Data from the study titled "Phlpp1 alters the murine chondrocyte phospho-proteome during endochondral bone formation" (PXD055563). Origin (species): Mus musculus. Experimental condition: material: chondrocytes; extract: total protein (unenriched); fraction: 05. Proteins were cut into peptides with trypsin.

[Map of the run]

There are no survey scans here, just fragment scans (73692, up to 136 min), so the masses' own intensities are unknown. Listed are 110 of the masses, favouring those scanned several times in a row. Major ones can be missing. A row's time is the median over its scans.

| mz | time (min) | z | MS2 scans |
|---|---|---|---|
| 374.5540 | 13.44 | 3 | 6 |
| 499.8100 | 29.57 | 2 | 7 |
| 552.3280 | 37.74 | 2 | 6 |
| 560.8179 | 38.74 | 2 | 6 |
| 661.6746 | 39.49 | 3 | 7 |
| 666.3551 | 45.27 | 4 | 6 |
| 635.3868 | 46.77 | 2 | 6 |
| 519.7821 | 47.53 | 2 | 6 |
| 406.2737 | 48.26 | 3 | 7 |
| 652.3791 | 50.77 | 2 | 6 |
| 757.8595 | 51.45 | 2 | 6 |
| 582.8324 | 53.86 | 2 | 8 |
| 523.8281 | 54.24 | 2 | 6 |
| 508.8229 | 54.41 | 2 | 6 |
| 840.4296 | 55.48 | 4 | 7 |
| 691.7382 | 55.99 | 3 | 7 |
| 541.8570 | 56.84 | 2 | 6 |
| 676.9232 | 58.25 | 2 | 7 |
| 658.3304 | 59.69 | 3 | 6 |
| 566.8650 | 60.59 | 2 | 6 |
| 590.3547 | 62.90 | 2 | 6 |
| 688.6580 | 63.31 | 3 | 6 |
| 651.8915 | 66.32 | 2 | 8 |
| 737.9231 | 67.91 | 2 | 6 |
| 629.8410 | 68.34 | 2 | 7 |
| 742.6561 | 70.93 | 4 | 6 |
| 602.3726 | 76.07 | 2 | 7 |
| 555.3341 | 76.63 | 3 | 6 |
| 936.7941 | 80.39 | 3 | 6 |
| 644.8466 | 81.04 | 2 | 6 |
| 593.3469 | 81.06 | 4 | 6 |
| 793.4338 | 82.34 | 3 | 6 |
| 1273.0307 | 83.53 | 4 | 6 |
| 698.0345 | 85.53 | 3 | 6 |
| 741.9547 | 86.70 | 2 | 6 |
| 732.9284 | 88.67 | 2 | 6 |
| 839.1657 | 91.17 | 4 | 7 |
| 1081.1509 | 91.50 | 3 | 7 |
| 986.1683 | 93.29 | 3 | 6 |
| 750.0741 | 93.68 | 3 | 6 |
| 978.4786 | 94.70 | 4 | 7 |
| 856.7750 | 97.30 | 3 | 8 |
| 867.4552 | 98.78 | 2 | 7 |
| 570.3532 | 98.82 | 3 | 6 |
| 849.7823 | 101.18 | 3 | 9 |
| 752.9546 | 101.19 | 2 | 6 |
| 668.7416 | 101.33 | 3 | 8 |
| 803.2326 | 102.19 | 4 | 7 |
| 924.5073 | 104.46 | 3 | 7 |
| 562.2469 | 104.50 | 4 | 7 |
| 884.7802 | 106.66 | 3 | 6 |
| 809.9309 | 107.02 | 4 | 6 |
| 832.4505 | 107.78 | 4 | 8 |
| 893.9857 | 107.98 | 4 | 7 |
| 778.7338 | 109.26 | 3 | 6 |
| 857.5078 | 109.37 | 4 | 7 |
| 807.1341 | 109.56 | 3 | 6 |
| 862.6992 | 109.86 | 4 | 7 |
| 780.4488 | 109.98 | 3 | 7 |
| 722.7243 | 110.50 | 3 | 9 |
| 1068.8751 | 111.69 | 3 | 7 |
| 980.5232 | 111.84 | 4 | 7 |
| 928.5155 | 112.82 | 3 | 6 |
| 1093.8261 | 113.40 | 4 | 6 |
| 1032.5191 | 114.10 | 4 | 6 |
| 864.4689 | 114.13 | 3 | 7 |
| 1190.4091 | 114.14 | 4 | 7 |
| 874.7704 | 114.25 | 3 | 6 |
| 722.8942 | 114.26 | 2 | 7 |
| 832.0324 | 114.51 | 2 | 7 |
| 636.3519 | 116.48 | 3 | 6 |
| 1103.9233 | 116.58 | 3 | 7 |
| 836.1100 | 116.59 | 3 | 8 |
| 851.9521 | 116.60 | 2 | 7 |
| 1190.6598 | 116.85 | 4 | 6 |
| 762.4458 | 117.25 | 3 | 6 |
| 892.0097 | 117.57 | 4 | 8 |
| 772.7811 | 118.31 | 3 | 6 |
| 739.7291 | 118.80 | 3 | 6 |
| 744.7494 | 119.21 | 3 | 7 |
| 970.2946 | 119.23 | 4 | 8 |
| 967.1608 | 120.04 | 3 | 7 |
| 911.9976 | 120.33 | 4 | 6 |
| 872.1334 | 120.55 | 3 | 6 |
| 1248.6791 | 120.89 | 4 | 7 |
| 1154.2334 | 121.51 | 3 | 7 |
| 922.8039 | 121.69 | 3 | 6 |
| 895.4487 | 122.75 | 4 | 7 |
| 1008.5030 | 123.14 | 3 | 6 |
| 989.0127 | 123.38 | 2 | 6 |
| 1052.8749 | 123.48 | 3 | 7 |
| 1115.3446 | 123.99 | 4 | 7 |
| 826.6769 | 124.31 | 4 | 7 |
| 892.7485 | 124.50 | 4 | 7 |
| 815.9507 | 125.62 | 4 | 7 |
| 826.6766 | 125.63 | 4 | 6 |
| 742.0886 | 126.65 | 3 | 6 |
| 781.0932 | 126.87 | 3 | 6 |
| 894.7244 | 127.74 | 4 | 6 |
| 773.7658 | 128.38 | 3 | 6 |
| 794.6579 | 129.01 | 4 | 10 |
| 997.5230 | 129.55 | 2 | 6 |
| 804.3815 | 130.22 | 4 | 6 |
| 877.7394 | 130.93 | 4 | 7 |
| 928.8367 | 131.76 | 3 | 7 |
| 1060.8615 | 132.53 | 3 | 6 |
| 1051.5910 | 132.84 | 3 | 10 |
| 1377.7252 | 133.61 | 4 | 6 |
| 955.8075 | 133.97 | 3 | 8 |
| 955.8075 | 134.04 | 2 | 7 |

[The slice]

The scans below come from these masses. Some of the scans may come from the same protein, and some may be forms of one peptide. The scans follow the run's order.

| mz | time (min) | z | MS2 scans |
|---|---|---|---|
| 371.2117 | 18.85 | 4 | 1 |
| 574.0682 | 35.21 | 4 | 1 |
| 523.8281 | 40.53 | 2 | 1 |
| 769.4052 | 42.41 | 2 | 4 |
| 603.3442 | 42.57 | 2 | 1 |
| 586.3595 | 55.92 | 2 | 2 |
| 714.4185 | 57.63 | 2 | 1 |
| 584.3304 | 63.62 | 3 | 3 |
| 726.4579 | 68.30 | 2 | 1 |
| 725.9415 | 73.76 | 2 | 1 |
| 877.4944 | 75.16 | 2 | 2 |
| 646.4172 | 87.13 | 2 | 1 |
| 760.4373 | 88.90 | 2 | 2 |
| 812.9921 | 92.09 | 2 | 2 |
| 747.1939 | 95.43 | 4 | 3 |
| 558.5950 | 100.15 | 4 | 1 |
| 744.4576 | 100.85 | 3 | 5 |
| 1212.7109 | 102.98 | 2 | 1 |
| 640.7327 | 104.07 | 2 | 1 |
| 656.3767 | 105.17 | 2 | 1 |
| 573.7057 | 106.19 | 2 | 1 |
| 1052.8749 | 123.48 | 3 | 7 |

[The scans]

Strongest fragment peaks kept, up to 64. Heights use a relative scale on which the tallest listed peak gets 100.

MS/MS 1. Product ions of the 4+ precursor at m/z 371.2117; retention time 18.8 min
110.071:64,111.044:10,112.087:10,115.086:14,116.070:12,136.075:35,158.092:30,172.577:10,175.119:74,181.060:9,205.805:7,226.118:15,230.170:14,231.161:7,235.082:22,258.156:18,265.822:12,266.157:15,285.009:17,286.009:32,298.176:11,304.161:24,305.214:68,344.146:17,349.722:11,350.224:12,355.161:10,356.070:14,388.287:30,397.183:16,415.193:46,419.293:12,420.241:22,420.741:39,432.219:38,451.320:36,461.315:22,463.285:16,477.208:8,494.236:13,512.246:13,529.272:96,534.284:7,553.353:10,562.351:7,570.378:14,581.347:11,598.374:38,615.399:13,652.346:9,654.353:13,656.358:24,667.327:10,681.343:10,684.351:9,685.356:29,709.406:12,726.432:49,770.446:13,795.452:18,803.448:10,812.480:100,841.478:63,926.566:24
Explained peaks:
y1	175.119
y2	304.161
y3	432.219
y4	529.272
b1	461.315
b1(2+)	231.161
b2	598.374
b3	726.432
b4(2+)	420.741
y1-NH3	158.092
y3-NH3	415.193
y4-NH3	512.246
b2-NH3	581.347
b3-NH3	709.406
a2	570.378
PQE internal	355.161
Imm-H	110.071
Imm-R-NH3	112.087
cleaved tag	305.214
Rank 1: [TMTpro]-RHQNLPQER
Certainty: 99%
Protein: Putative helicase MOV-10 (Mov10, P23249)

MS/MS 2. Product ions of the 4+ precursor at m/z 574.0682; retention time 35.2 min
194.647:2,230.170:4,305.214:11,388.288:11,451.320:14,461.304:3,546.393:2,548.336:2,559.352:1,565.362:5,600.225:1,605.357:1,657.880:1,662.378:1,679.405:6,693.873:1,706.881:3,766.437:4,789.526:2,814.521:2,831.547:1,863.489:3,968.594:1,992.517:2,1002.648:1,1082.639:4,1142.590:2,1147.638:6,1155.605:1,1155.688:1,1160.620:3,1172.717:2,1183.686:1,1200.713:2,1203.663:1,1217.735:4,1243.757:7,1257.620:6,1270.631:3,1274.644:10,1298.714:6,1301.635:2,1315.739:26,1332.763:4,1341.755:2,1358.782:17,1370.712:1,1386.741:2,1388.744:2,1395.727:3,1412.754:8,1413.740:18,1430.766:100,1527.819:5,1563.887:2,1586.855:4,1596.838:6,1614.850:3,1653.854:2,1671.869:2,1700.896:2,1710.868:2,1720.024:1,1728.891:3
Explained peaks:
y1	451.320
y2	565.362
y4	679.405
y5	766.437
y6	863.489
b4	831.547
b8	1200.713
b9	1315.739
b10	1430.766
b11	1527.819
b12	1614.850
b13	1671.869
b14	1728.891
y2-NH3	548.336
y3-NH3	605.357
y4-NH3	662.378
b4-NH3	814.521
b6-NH3	968.594
b7-NH3	1082.639
b8-NH3	1183.686
b9-NH3	1298.714
b10-H2O	1412.754
b10-NH3	1413.740
b10-H2O(2+)	706.881
b12-H2O	1596.838
b13-H2O	1653.854
b14-H2O	1710.868
a8	1172.717
a12	1586.855
a14	1700.896
PGNTDD internal	600.225
cleaved tag	305.214
Rank 1: [TMTpro]-RITRPGNTDDPSGGNK[TMTpro]
Certainty: 99%
Protein: Heterogeneous nuclear ribonucleoprotein L-like (Hnrnpll, Q921F4)

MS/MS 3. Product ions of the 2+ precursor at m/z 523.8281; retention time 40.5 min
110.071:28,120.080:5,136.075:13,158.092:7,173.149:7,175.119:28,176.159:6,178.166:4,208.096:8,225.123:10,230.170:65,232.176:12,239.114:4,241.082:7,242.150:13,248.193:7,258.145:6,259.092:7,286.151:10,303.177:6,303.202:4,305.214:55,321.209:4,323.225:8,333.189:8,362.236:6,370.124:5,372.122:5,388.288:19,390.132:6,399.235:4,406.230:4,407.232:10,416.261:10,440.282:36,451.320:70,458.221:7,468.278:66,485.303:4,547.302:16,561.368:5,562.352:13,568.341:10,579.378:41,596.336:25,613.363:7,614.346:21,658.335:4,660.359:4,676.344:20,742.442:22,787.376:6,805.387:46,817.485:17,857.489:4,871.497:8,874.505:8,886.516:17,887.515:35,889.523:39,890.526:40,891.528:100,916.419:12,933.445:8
Explained peaks: none made
Rank 1: no confident match

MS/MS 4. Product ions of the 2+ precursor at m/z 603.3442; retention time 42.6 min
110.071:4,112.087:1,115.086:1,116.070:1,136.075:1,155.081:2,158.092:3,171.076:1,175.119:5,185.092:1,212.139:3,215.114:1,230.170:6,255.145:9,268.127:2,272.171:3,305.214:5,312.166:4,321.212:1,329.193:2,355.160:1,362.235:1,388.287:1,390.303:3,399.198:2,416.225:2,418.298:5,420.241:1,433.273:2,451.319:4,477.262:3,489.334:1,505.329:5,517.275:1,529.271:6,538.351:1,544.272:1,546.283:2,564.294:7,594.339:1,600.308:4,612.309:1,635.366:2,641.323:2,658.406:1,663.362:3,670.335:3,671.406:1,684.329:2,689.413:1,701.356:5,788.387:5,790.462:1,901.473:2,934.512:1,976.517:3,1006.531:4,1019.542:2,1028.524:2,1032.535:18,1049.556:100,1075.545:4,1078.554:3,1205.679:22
Explained peaks:
y1	175.119
y2	272.171
y3	329.193
y4	416.225
y5	517.275
y7	701.356
y8	788.387
b1	418.298
b2	505.329
b4	689.413
b5	790.462
b7	934.512
y1-NH3	158.092
y2-NH3	255.145
y3-NH3	312.166
y4-NH3	399.198
y7-NH3	684.329
b4-H2O	671.406
a1	390.303
p-H2O(2+)	594.339
p	1205.679
Imm-R-NH3	112.087
cleaved tag	305.214
Rank 1: [TMTpro]-LSPSTSGPR
Certainty: 99%
Protein: Putative helicase MOV-10 (Mov10, P23249)

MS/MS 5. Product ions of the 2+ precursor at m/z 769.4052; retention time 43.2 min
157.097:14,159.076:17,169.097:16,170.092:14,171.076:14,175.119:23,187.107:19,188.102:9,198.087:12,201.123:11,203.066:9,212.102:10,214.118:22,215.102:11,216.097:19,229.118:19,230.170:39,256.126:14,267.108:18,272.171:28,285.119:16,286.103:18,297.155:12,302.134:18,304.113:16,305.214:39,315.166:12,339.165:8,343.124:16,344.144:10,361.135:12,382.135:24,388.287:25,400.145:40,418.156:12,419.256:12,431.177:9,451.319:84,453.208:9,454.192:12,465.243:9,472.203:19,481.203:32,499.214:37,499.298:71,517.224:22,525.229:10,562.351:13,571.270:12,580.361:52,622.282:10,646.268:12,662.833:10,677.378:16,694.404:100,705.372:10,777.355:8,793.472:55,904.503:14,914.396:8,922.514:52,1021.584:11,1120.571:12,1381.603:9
Explained peaks:
y1	451.319
y2	580.361
y3	694.404
y4	793.472
y5	922.514
y6	1021.584
b2	157.097
b3	214.118
b4	315.166
b6	517.224
y2-H2O	562.351
y3-NH3	677.378
y5-H2O	904.503
b4-H2O	297.155
b6-H2O	499.214
GGT-H2O internal	198.087
GGT internal	216.097
TSD-H2O internal	286.103
SDV internal	302.134
TSD internal	304.113
DVE internal	344.144
GTSD internal	361.135
SDVE internal	431.177
EVNE internal	472.203
cleaved tag	305.214
Rank 1: VGGTSDVEVNEK[TMTpro]
Certainty: 99%
Protein: 60 kDa heat shock protein, mitochondrial (Hspd1, P63038)

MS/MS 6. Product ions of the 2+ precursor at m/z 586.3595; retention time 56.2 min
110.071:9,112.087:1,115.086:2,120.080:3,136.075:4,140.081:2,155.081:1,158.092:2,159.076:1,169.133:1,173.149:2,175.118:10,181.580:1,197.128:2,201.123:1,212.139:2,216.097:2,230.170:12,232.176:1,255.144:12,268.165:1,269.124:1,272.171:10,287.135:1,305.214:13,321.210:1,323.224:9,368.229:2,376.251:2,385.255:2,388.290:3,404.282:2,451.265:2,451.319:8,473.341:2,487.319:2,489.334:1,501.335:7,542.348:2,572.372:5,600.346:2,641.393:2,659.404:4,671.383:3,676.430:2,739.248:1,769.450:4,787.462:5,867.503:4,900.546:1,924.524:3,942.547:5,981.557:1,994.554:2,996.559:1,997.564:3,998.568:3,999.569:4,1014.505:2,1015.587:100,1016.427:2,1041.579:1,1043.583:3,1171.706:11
Explained peaks:
y1	175.118
y2	272.171
y3	385.255
y5	600.346
y6	671.383
b2	501.335
b3	572.372
b4	659.404
b5	787.462
b6	900.546
y1-NH3	158.092
y2-NH3	255.144
y3-NH3	368.229
b4-H2O	641.393
b5-H2O	769.450
a2	473.341
p	1171.706
ASQ-H2O internal	269.124
ASQ internal	287.135
Imm-R-NH3	112.087
cleaved tag	305.214
Rank 1: [TMTpro]-PVASQLPR
Certainty: 85%

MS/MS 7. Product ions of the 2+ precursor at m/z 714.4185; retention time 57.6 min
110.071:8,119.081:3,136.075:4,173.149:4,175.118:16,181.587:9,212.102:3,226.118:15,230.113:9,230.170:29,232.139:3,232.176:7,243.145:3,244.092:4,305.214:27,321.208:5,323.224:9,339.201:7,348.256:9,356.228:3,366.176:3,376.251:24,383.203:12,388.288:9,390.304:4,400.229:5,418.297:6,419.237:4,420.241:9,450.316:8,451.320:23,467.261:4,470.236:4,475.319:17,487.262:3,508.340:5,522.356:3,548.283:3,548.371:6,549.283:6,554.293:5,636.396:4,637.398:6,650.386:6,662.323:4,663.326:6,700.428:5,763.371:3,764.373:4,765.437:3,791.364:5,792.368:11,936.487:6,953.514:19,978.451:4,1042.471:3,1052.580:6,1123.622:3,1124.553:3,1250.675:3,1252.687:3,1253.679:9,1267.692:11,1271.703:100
Explained peaks:
y1	175.118
y3	400.229
y4	487.262
y8	953.514
y9	1052.580
b1	376.251
b2	475.319
b4	700.428
y3-NH3	383.203
y4-NH3	470.236
y8-NH3	936.487
a1	348.256
PQL internal	339.201
PQLQ internal	467.261
PQLQS internal	554.293
cleaved tag	305.214
Rank 1: [TMTpro]-AVPQLQSPQR
Certainty: 90%
Protein: Disintegrin and metalloproteinase domain-containing protein 12 (Adam12, Q61824)

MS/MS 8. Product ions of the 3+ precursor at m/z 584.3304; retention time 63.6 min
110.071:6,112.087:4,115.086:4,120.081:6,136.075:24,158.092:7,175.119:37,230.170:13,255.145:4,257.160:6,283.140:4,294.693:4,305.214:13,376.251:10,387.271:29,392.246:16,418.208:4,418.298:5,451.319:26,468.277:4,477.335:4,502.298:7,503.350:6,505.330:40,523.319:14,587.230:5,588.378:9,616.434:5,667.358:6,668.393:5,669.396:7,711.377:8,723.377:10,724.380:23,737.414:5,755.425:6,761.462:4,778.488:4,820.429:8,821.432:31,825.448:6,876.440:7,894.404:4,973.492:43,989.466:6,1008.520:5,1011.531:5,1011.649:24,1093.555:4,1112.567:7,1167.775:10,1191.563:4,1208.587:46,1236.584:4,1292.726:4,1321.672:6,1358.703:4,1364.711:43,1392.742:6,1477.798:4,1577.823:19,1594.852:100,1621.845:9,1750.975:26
Explained peaks:
y1	175.119
y3	387.271
y4	502.298
y8	876.440
y9	973.492
b1	376.251
b2	523.319
b4	778.488
b10	1364.711
b11	1477.798
y1-NH3	158.092
y2-NH3	257.160
y10-NH3	1112.567
y12-NH3	1358.703
b4-NH3	761.462
p	1750.975
PSGTED internal	587.230
Imm-R-NH3	112.087
Imm-F	120.081
cleaved tag	305.214
Rank 1: [TMTpro]-AFVRPSGTEDIVR
Certainty: 99%
Protein: Phosphoacetylglucosamine mutase (Pgm3, Q9CYR6)
Likely co-fragmented peptide: [TMTpro]-SLYSSSPGGAYVTR, charge 3, m/z 583.64; its peaks: b2 505.330, b3 668.393, y7 723.377, b4 755.425, y8 820.429

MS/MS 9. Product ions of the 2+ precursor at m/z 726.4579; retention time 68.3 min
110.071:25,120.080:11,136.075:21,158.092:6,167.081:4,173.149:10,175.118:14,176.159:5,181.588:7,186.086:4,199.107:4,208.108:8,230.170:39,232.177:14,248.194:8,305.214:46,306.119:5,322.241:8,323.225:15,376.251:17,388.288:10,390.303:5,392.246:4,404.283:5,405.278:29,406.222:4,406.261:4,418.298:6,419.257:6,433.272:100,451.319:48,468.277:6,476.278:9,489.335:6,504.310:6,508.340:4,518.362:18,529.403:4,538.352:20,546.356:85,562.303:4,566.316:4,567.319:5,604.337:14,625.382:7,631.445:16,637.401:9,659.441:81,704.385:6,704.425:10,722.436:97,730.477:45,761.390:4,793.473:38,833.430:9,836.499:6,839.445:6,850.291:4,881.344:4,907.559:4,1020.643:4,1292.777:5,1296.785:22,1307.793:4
Explained peaks:
y1	451.319
y2	538.352
y3	625.382
y4	722.436
y5	793.473
b1	433.272
b2	546.356
b3	659.441
b4	730.477
y4-H2O	704.425
a1	405.278
a2	518.362
a3	631.445
cleaved tag	305.214
Rank 1: [TMTpro]-QLLAPSSK[TMTpro]
Certainty: 99%
Protein: Putative helicase MOV-10 (Mov10, P23249)

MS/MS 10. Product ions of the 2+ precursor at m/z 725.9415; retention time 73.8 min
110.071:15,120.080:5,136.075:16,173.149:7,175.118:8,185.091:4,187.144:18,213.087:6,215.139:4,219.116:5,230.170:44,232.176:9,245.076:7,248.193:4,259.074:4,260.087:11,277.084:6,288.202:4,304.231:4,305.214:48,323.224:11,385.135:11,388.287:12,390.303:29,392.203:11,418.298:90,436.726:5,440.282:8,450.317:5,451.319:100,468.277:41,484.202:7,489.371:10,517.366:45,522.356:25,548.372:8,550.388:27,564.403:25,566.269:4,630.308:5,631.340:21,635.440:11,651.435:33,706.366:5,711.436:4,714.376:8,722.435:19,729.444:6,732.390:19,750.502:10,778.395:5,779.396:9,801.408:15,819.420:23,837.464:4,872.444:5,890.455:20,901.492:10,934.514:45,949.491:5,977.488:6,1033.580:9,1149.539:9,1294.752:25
Explained peaks:
y1	451.319
y2	550.388
y4	722.435
y5	837.464
y6	934.514
y7	1033.580
b1	418.298
b2	517.366
b4	729.444
b6	901.492
b4-H2O	711.436
a1	390.303
a2	489.371
PDGD internal	385.135
PDGDV internal	484.202
cleaved tag	305.214
Rank 1: [TMTpro]-LVPDGDVK[TMTpro]
Certainty: 99%
Protein: SH3 and PX domain-containing protein 2B (Sh3pxd2b, A2AAY5)

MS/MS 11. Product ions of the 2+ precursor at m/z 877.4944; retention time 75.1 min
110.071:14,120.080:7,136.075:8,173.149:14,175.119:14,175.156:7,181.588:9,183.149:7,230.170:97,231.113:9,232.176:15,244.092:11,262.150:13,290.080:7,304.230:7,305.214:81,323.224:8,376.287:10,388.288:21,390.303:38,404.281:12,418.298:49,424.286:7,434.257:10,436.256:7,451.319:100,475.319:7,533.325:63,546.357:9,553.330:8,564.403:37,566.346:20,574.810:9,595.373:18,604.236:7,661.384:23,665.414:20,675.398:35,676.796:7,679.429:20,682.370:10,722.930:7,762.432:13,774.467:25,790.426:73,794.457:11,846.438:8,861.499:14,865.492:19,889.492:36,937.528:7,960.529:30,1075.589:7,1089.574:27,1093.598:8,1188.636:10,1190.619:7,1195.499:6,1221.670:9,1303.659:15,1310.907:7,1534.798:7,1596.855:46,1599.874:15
Explained peaks:
y1	451.319
y2	566.346
y3	665.414
y4	794.457
y5	865.492
y7	1093.598
y8	1221.670
b1	418.298
b2	533.325
b3	661.384
b4	790.426
b5	889.492
b6	960.529
b7	1089.574
b8	1188.636
b9	1303.659
y7-H2O	1075.589
a1	390.303
a4	762.432
a5	861.499
DQ internal	244.092
cleaved tag	305.214
Rank 1: [TMTpro]-LDQEVAEVDK[TMTpro]
Certainty: 99%
Protein: Tumor susceptibility gene 101 protein (Tsg101, Q61187)

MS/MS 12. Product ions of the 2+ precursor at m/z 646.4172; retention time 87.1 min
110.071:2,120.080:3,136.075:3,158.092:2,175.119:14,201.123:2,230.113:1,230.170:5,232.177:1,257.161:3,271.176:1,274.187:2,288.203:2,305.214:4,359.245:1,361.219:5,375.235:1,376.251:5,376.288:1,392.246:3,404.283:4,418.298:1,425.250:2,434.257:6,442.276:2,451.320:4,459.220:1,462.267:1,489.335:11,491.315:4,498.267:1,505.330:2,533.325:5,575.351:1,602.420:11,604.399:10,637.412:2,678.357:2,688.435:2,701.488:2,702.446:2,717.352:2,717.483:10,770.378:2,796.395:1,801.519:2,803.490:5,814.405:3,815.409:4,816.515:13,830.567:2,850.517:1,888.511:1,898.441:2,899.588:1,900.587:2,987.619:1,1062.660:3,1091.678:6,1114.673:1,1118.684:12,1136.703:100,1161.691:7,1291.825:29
Explained peaks:
y1	175.119
y2	274.187
y3	375.235
y4	462.267
y5	575.351
y6	688.435
y7	801.519
y8	900.587
b1	392.246
b2	491.315
b3	604.399
b4	717.483
b5	830.567
y1-NH3	158.092
y2-NH3	257.161
b6-H2O	899.588
p-H2O(2+)	637.412
p	1291.825
cleaved tag	305.214
Rank 1: [TMTpro]-SVILISTVR
Certainty: 99%
Protein: Putative helicase MOV-10 (Mov10, P23249)

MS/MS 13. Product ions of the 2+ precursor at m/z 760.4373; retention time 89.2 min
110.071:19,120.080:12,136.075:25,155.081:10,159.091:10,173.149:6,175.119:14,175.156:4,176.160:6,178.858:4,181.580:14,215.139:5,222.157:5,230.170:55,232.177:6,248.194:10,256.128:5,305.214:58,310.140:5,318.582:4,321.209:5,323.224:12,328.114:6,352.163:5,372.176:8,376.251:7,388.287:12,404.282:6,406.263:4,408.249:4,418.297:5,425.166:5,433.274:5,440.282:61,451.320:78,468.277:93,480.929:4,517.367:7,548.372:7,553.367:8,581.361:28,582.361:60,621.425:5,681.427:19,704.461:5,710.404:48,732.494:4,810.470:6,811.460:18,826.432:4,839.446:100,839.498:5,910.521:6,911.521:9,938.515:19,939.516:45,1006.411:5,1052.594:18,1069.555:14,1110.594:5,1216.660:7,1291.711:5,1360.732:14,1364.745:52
Explained peaks:
y1	451.320
y2	582.361
y3	681.427
y4	810.470
y5	939.516
y6	1052.594
b1	468.277
b2	581.361
b3	710.404
b4	839.446
b5	938.515
b6	1069.555
a1	440.282
a2	553.367
a5	910.521
LEE internal	372.176
Imm-Y	136.075
cleaved tag	305.214
Rank 1: [TMTpro]-YLEEVMK[TMTpro]
Certainty: 99%
Protein: Phosphoacetylglucosamine mutase (Pgm3, Q9CYR6)

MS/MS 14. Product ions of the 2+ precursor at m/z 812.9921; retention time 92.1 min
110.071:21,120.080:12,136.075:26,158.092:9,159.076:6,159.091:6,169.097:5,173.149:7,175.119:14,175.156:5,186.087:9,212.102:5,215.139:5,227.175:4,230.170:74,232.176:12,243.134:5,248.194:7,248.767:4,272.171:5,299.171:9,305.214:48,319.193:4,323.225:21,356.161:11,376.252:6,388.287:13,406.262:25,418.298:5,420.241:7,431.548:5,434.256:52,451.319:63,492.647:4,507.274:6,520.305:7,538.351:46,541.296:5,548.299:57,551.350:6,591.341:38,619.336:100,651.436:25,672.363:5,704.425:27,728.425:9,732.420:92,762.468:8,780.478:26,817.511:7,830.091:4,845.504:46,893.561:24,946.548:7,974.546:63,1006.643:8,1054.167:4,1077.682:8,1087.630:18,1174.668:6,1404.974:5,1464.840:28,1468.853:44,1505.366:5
Explained peaks:
y1	451.319
y2	538.351
y3	651.436
y4	780.478
y5	893.561
y6	1006.643
y7	1077.682
b1	434.256
b2	548.299
b3	619.336
b4	732.420
b5	845.504
b6	974.546
b7	1087.630
b8	1174.668
y4-H2O	762.468
a1	406.262
a2	520.305
a3	591.341
a4	704.425
a5	817.511
a6	946.548
NA-CO internal	158.092
NA internal	186.087
LE-CO internal	215.139
LL internal	227.175
LE internal	243.134
NAL internal	299.171
cleaved tag	305.214
Rank 1: [TMTpro]-ENALLELSK[TMTpro]
Certainty: 99%
Protein: CCR4-NOT transcription complex subunit 9 (Cnot9, Q9JKY0)

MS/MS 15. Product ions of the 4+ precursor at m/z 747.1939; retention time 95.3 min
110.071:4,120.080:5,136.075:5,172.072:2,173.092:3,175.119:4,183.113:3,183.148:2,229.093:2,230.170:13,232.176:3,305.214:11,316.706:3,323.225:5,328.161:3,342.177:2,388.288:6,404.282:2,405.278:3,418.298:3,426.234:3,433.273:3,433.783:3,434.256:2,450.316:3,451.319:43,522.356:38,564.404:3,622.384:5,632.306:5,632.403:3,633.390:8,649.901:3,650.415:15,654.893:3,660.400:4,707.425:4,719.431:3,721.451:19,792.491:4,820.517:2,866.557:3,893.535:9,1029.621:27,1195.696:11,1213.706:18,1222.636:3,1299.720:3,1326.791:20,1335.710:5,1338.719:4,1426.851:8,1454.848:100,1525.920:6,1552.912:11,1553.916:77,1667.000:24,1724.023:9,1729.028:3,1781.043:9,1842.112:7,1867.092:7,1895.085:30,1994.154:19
Explained peaks:
y1	451.319
y2	522.356
y3	650.415
y4	721.451
y5	792.491
y6	893.535
b1	434.256
b2	866.557
b2(2+)	433.783
b3	1029.621
b5	1213.706
b6	1326.791
b7	1454.848
b8	1553.916
b9	1667.000
b10	1724.023
b11	1781.043
b12	1895.085
b13	1994.154
y3-H2O	632.403
y3-NH3	633.390
b5-H2O	1195.696
b6-H2O(2+)	654.893
a7	1426.851
a8	1525.920
a12	1867.092
GN internal	172.072
TA internal	173.092
GGN internal	229.093
GGNV internal	328.161
IGGN internal	342.177
PSLQ internal	426.234
Imm-Y	136.075
cleaved tag	305.214
Rank 1: [TMTpro]-EK[TMTpro]YPSLQVIGGNVVTAAQAK[TMTpro]
Certainty: 99%
Protein: Inosine-5'-monophosphate dehydrogenase 2 (Impdh2, P24547)

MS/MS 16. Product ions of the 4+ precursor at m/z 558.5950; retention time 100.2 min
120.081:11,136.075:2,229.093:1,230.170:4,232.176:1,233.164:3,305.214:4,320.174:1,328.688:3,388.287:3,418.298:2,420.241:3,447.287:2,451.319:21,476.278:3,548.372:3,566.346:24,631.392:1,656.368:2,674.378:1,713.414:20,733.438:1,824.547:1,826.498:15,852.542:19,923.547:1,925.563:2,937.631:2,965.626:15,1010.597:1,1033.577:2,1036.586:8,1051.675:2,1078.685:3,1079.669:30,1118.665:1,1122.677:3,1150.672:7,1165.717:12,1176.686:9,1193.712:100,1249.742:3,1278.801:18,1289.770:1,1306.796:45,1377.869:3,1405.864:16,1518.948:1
Explained peaks:
y1	451.319
y2	566.346
y3	713.414
y4	826.498
y5	925.563
b1	420.241
b2	852.542
b3	965.626
b4	1079.669
b5	1193.712
b6	1306.796
b7	1405.864
b8	1518.948
b5-NH3	1176.686
b6-NH3	1289.770
a2	824.547
a3	937.631
a4	1051.675
a5	1165.717
a6	1278.801
a7	1377.869
NN internal	229.093
Imm-F	120.081
cleaved tag	305.214
Rank 1: [TMTpro]-DK[TMTpro]LNNLVLFDK[TMTpro]
Certainty: 99%
Protein: Small ribosomal subunit protein eS25 (Rps25, P62852)

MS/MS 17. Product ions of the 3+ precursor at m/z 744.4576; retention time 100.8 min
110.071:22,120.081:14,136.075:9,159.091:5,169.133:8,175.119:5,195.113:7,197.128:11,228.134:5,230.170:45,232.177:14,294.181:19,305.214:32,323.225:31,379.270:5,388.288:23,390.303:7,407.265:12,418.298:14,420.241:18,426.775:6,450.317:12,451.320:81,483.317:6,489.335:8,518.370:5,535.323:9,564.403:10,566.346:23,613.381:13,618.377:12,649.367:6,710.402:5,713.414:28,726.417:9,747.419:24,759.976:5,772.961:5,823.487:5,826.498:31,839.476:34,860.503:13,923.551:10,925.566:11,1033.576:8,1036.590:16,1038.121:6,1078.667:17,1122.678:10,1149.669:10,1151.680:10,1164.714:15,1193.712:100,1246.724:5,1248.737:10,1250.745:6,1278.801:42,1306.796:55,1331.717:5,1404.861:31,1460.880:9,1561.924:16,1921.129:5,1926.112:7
The same neutral mass as scan 16, in a different charge state. The peaks in common include scan 16's b1, b5, b6, y1, y2, y3, y4 and y5.
Explained peaks:
y1	451.320
y2	566.346
y3	713.414
y4	826.498
y5	925.566
b1	420.241
b2(2+)	426.775
b3(2+)	483.317
b5	1193.712
b6	1306.796
b8(2+)	759.976
y8-H2O	1248.737
a6	1278.801
Imm-F	120.081
cleaved tag	305.214
Rank 1: [TMTpro]-DK[TMTpro]LNNLVLFDK[TMTpro]
Certainty: 99%
Protein: Small ribosomal subunit protein eS25 (Rps25, P62852)

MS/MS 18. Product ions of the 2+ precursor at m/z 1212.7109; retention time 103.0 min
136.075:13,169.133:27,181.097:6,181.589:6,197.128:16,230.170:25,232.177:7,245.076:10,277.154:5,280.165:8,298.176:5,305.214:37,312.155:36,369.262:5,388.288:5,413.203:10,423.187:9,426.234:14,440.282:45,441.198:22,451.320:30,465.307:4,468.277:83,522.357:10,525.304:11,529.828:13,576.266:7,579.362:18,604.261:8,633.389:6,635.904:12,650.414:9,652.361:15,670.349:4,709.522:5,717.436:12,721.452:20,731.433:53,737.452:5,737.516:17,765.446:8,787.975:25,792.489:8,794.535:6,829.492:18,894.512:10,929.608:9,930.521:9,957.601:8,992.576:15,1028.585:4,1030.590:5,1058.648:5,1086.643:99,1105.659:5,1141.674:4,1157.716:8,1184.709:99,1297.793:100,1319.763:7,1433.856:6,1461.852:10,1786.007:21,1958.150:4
Against scan 15, the neutral mass is about 561.34 Da lighter. Shared peaks include that scan's y1, y2, y3, y4 and y5. Shifted by that mass: that scan's b3 to 468.277 (b1 here), b5 to 652.361 (b3 here), b6 to 765.446 (b4 here), b8 to 992.576 (b6 here), b9 to 1105.659 (b7 here).
Explained peaks:
y1	451.320
y2	522.357
y3	650.414
y4	721.452
y5	792.489
y11	1319.763
b1	468.277
b3	652.361
b4	765.446
b6	992.576
b7	1105.659
y3-NH3	633.389
a1	440.282
a4	737.452
PSL-H2O internal	280.165
PSL internal	298.176
PSLQ internal	426.234
PSLQV internal	525.304
Imm-Y	136.075
cleaved tag	305.214
Rank 1: [TMTpro]-YPSLQVIGGNVVTAAQAK[TMTpro]
Certainty: 99%
Protein: Inosine-5'-monophosphate dehydrogenase 2 (Impdh2, P24547)

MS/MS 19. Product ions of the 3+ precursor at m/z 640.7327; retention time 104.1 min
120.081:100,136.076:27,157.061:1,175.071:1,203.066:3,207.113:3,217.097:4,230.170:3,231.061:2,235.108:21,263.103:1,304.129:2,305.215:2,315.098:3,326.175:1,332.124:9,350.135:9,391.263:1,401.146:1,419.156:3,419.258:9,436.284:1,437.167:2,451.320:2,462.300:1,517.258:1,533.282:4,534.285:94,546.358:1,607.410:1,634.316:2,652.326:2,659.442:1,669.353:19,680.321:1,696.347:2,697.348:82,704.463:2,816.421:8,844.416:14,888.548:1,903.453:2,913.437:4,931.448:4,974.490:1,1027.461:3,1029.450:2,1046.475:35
Explained peaks:
y1	451.320
y3	607.410
y4	704.463
b2	546.358
b3	659.442
b6	888.548
cleaved tag	305.215
Rank 1: [TMTpro]-LQLATGLVDPGVK[TMTpro] with an M+1 precursor
Certainty: 50%
Protein: tRNA endonuclease ANKZF1 (Ankzf1, Q80UU1), if the peptide is right

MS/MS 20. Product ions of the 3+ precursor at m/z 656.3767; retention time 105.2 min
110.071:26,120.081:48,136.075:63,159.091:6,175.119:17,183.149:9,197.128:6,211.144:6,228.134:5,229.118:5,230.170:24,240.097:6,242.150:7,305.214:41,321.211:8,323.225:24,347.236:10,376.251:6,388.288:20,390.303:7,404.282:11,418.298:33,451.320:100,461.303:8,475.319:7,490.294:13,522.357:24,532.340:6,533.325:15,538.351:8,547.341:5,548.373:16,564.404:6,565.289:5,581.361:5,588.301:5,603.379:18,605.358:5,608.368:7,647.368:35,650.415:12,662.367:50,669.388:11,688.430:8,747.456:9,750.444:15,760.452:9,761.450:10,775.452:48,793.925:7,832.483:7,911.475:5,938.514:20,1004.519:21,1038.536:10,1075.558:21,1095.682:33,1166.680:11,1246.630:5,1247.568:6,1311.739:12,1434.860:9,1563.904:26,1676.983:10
Explained peaks: none made
Rank 1: none found

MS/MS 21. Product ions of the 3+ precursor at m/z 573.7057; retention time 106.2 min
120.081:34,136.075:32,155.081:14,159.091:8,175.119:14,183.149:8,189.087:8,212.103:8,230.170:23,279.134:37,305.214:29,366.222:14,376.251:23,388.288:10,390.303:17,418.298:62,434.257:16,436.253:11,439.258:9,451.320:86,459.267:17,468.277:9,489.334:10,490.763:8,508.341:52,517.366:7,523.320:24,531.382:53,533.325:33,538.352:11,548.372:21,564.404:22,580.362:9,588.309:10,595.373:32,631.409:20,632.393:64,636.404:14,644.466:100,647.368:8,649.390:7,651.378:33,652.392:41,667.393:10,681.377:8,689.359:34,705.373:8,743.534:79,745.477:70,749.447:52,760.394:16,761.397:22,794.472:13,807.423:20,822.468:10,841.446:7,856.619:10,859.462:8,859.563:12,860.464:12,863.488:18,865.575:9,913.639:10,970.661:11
Explained peaks:
y1	451.320
y2	508.341
y3	595.373
y4	652.392
y5	749.447
y7	863.488
b1	418.298
b2	531.382
b3	644.466
b4	743.534
b5	856.619
b6	913.639
b7	970.661
y5-H2O(2+)	366.222
a1	390.303
GP internal	155.081
GGP internal	212.103
cleaved tag	305.214
Rank 1: [TMTpro]-IILVIGGPGSGK[TMTpro]
Certainty: 99%
Protein: Adenylate kinase isoenzyme 5 (Ak5, Q920P5)

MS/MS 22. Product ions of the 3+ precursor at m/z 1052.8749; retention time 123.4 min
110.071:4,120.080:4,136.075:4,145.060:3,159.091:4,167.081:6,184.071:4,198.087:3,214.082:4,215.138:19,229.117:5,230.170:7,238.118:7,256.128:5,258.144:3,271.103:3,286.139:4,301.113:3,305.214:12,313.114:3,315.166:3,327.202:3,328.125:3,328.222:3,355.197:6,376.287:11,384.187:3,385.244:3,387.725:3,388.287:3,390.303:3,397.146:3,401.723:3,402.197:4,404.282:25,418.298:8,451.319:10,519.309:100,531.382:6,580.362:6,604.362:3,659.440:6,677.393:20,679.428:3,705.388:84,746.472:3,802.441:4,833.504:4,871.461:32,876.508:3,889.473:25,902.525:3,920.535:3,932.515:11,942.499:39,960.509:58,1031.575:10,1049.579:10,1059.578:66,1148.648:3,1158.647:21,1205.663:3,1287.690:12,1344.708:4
Explained peaks:
y1	451.319
y2	580.362
y3	679.428
b1	418.298
b2	531.382
b3	659.440
b4	746.472
b5	833.504
b6	920.535
b7	1049.579
b8	1148.648
b9	1205.663
y5-CH4SO	876.508
b6-H2O	902.525
b7-H2O	1031.575
a1	390.303
Imm-F	120.080
Imm-Y	136.075
cleaved tag	305.214
Rank 1: [TMTpro]-ILQSSSEVGYDAMLGDFVNM[Oxidation]VEK[TMTpro]
Certainty: 60%
Competing matches: [TMTpro]-ILQSSSEVGYDAM[Oxidation]LGDFVNMVEK[TMTpro], probability 30%
The fragments leave the site open.
Protein: 60 kDa heat shock protein, mitochondrial (Hspd1, P63038)

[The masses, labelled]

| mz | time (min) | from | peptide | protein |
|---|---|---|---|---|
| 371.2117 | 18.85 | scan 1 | [TMTpro]-RHQNLPQER | Mov10 |
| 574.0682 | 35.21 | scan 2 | [TMTpro]-RITRPGNTDDPSGGNK[TMTpro] | Hnrnpll |
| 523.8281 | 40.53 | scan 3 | unassigned | - |
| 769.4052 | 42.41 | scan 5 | VGGTSDVEVNEK[TMTpro] | Hspd1 |
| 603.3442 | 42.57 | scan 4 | [TMTpro]-LSPSTSGPR | Mov10 |
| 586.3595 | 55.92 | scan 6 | [TMTpro]-PVASQLPR | - |
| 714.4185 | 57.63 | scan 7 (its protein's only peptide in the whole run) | [TMTpro]-AVPQLQSPQR | Adam12 (rests on one peptide) |
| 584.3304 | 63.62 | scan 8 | [TMTpro]-AFVRPSGTEDIVR | Pgm3 |
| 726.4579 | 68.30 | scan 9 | [TMTpro]-QLLAPSSK[TMTpro] | Mov10 |
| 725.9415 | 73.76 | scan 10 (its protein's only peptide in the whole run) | [TMTpro]-LVPDGDVK[TMTpro] | Sh3pxd2b (rests on one peptide) |
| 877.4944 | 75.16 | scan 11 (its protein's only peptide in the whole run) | [TMTpro]-LDQEVAEVDK[TMTpro] | Tsg101 (rests on one peptide) |
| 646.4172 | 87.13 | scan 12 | [TMTpro]-SVILISTVR | Mov10 |
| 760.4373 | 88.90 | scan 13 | [TMTpro]-YLEEVMK[TMTpro] | Pgm3 |
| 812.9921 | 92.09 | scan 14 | [TMTpro]-ENALLELSK[TMTpro] | Cnot9 |
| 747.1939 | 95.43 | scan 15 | [TMTpro]-EK[TMTpro]YPSLQVIGGNVVTAAQAK[TMTpro] | Impdh2 |
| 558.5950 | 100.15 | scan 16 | [TMTpro]-DK[TMTpro]LNNLVLFDK[TMTpro] | Rps25 |
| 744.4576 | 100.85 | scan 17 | [TMTpro]-DK[TMTpro]LNNLVLFDK[TMTpro] | Rps25 |
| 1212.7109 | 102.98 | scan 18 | [TMTpro]-YPSLQVIGGNVVTAAQAK[TMTpro] | Impdh2 |
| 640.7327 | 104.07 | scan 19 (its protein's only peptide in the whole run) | [TMTpro]-LQLATGLVDPGVK[TMTpro] with an M+1 precursor (uncertain) | Ankzf1, if the peptide is right (rests on one peptide) |
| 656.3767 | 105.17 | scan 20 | unassigned | - |
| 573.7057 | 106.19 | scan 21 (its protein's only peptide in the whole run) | [TMTpro]-IILVIGGPGSGK[TMTpro] | Ak5 (rests on one peptide) |
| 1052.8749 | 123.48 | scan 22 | [TMTpro]-ILQSSSEVGYDAMLGDFVNM[Oxidation]VEK[TMTpro] (site uncertain) | Hspd1 |

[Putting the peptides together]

- Scans 1, 4, 9 and 12: 4 peptides of Putative helicase MOV-10 (Mov10, P23249). These scans cover residues 810-817, 875-883 and 969-986 of its 1004 residues.
- Scans 5 and 22: 2 peptides of 60 kDa heat shock protein, mitochondrial (Hspd1, P63038). These scans cover residues 406-417 and 494-516 of its 573 residues.
- Scans 8 and 13: 2 peptides of Phosphoacetylglucosamine mutase (Pgm3, Q9CYR6). These scans cover residues 337-343 and 493-505 of its 542 residues.
- Scans 15 and 18: 2 peptides of Inosine-5'-monophosphate dehydrogenase 2 (Impdh2, P24547). These scans cover residues 292-311 of its 514 residues.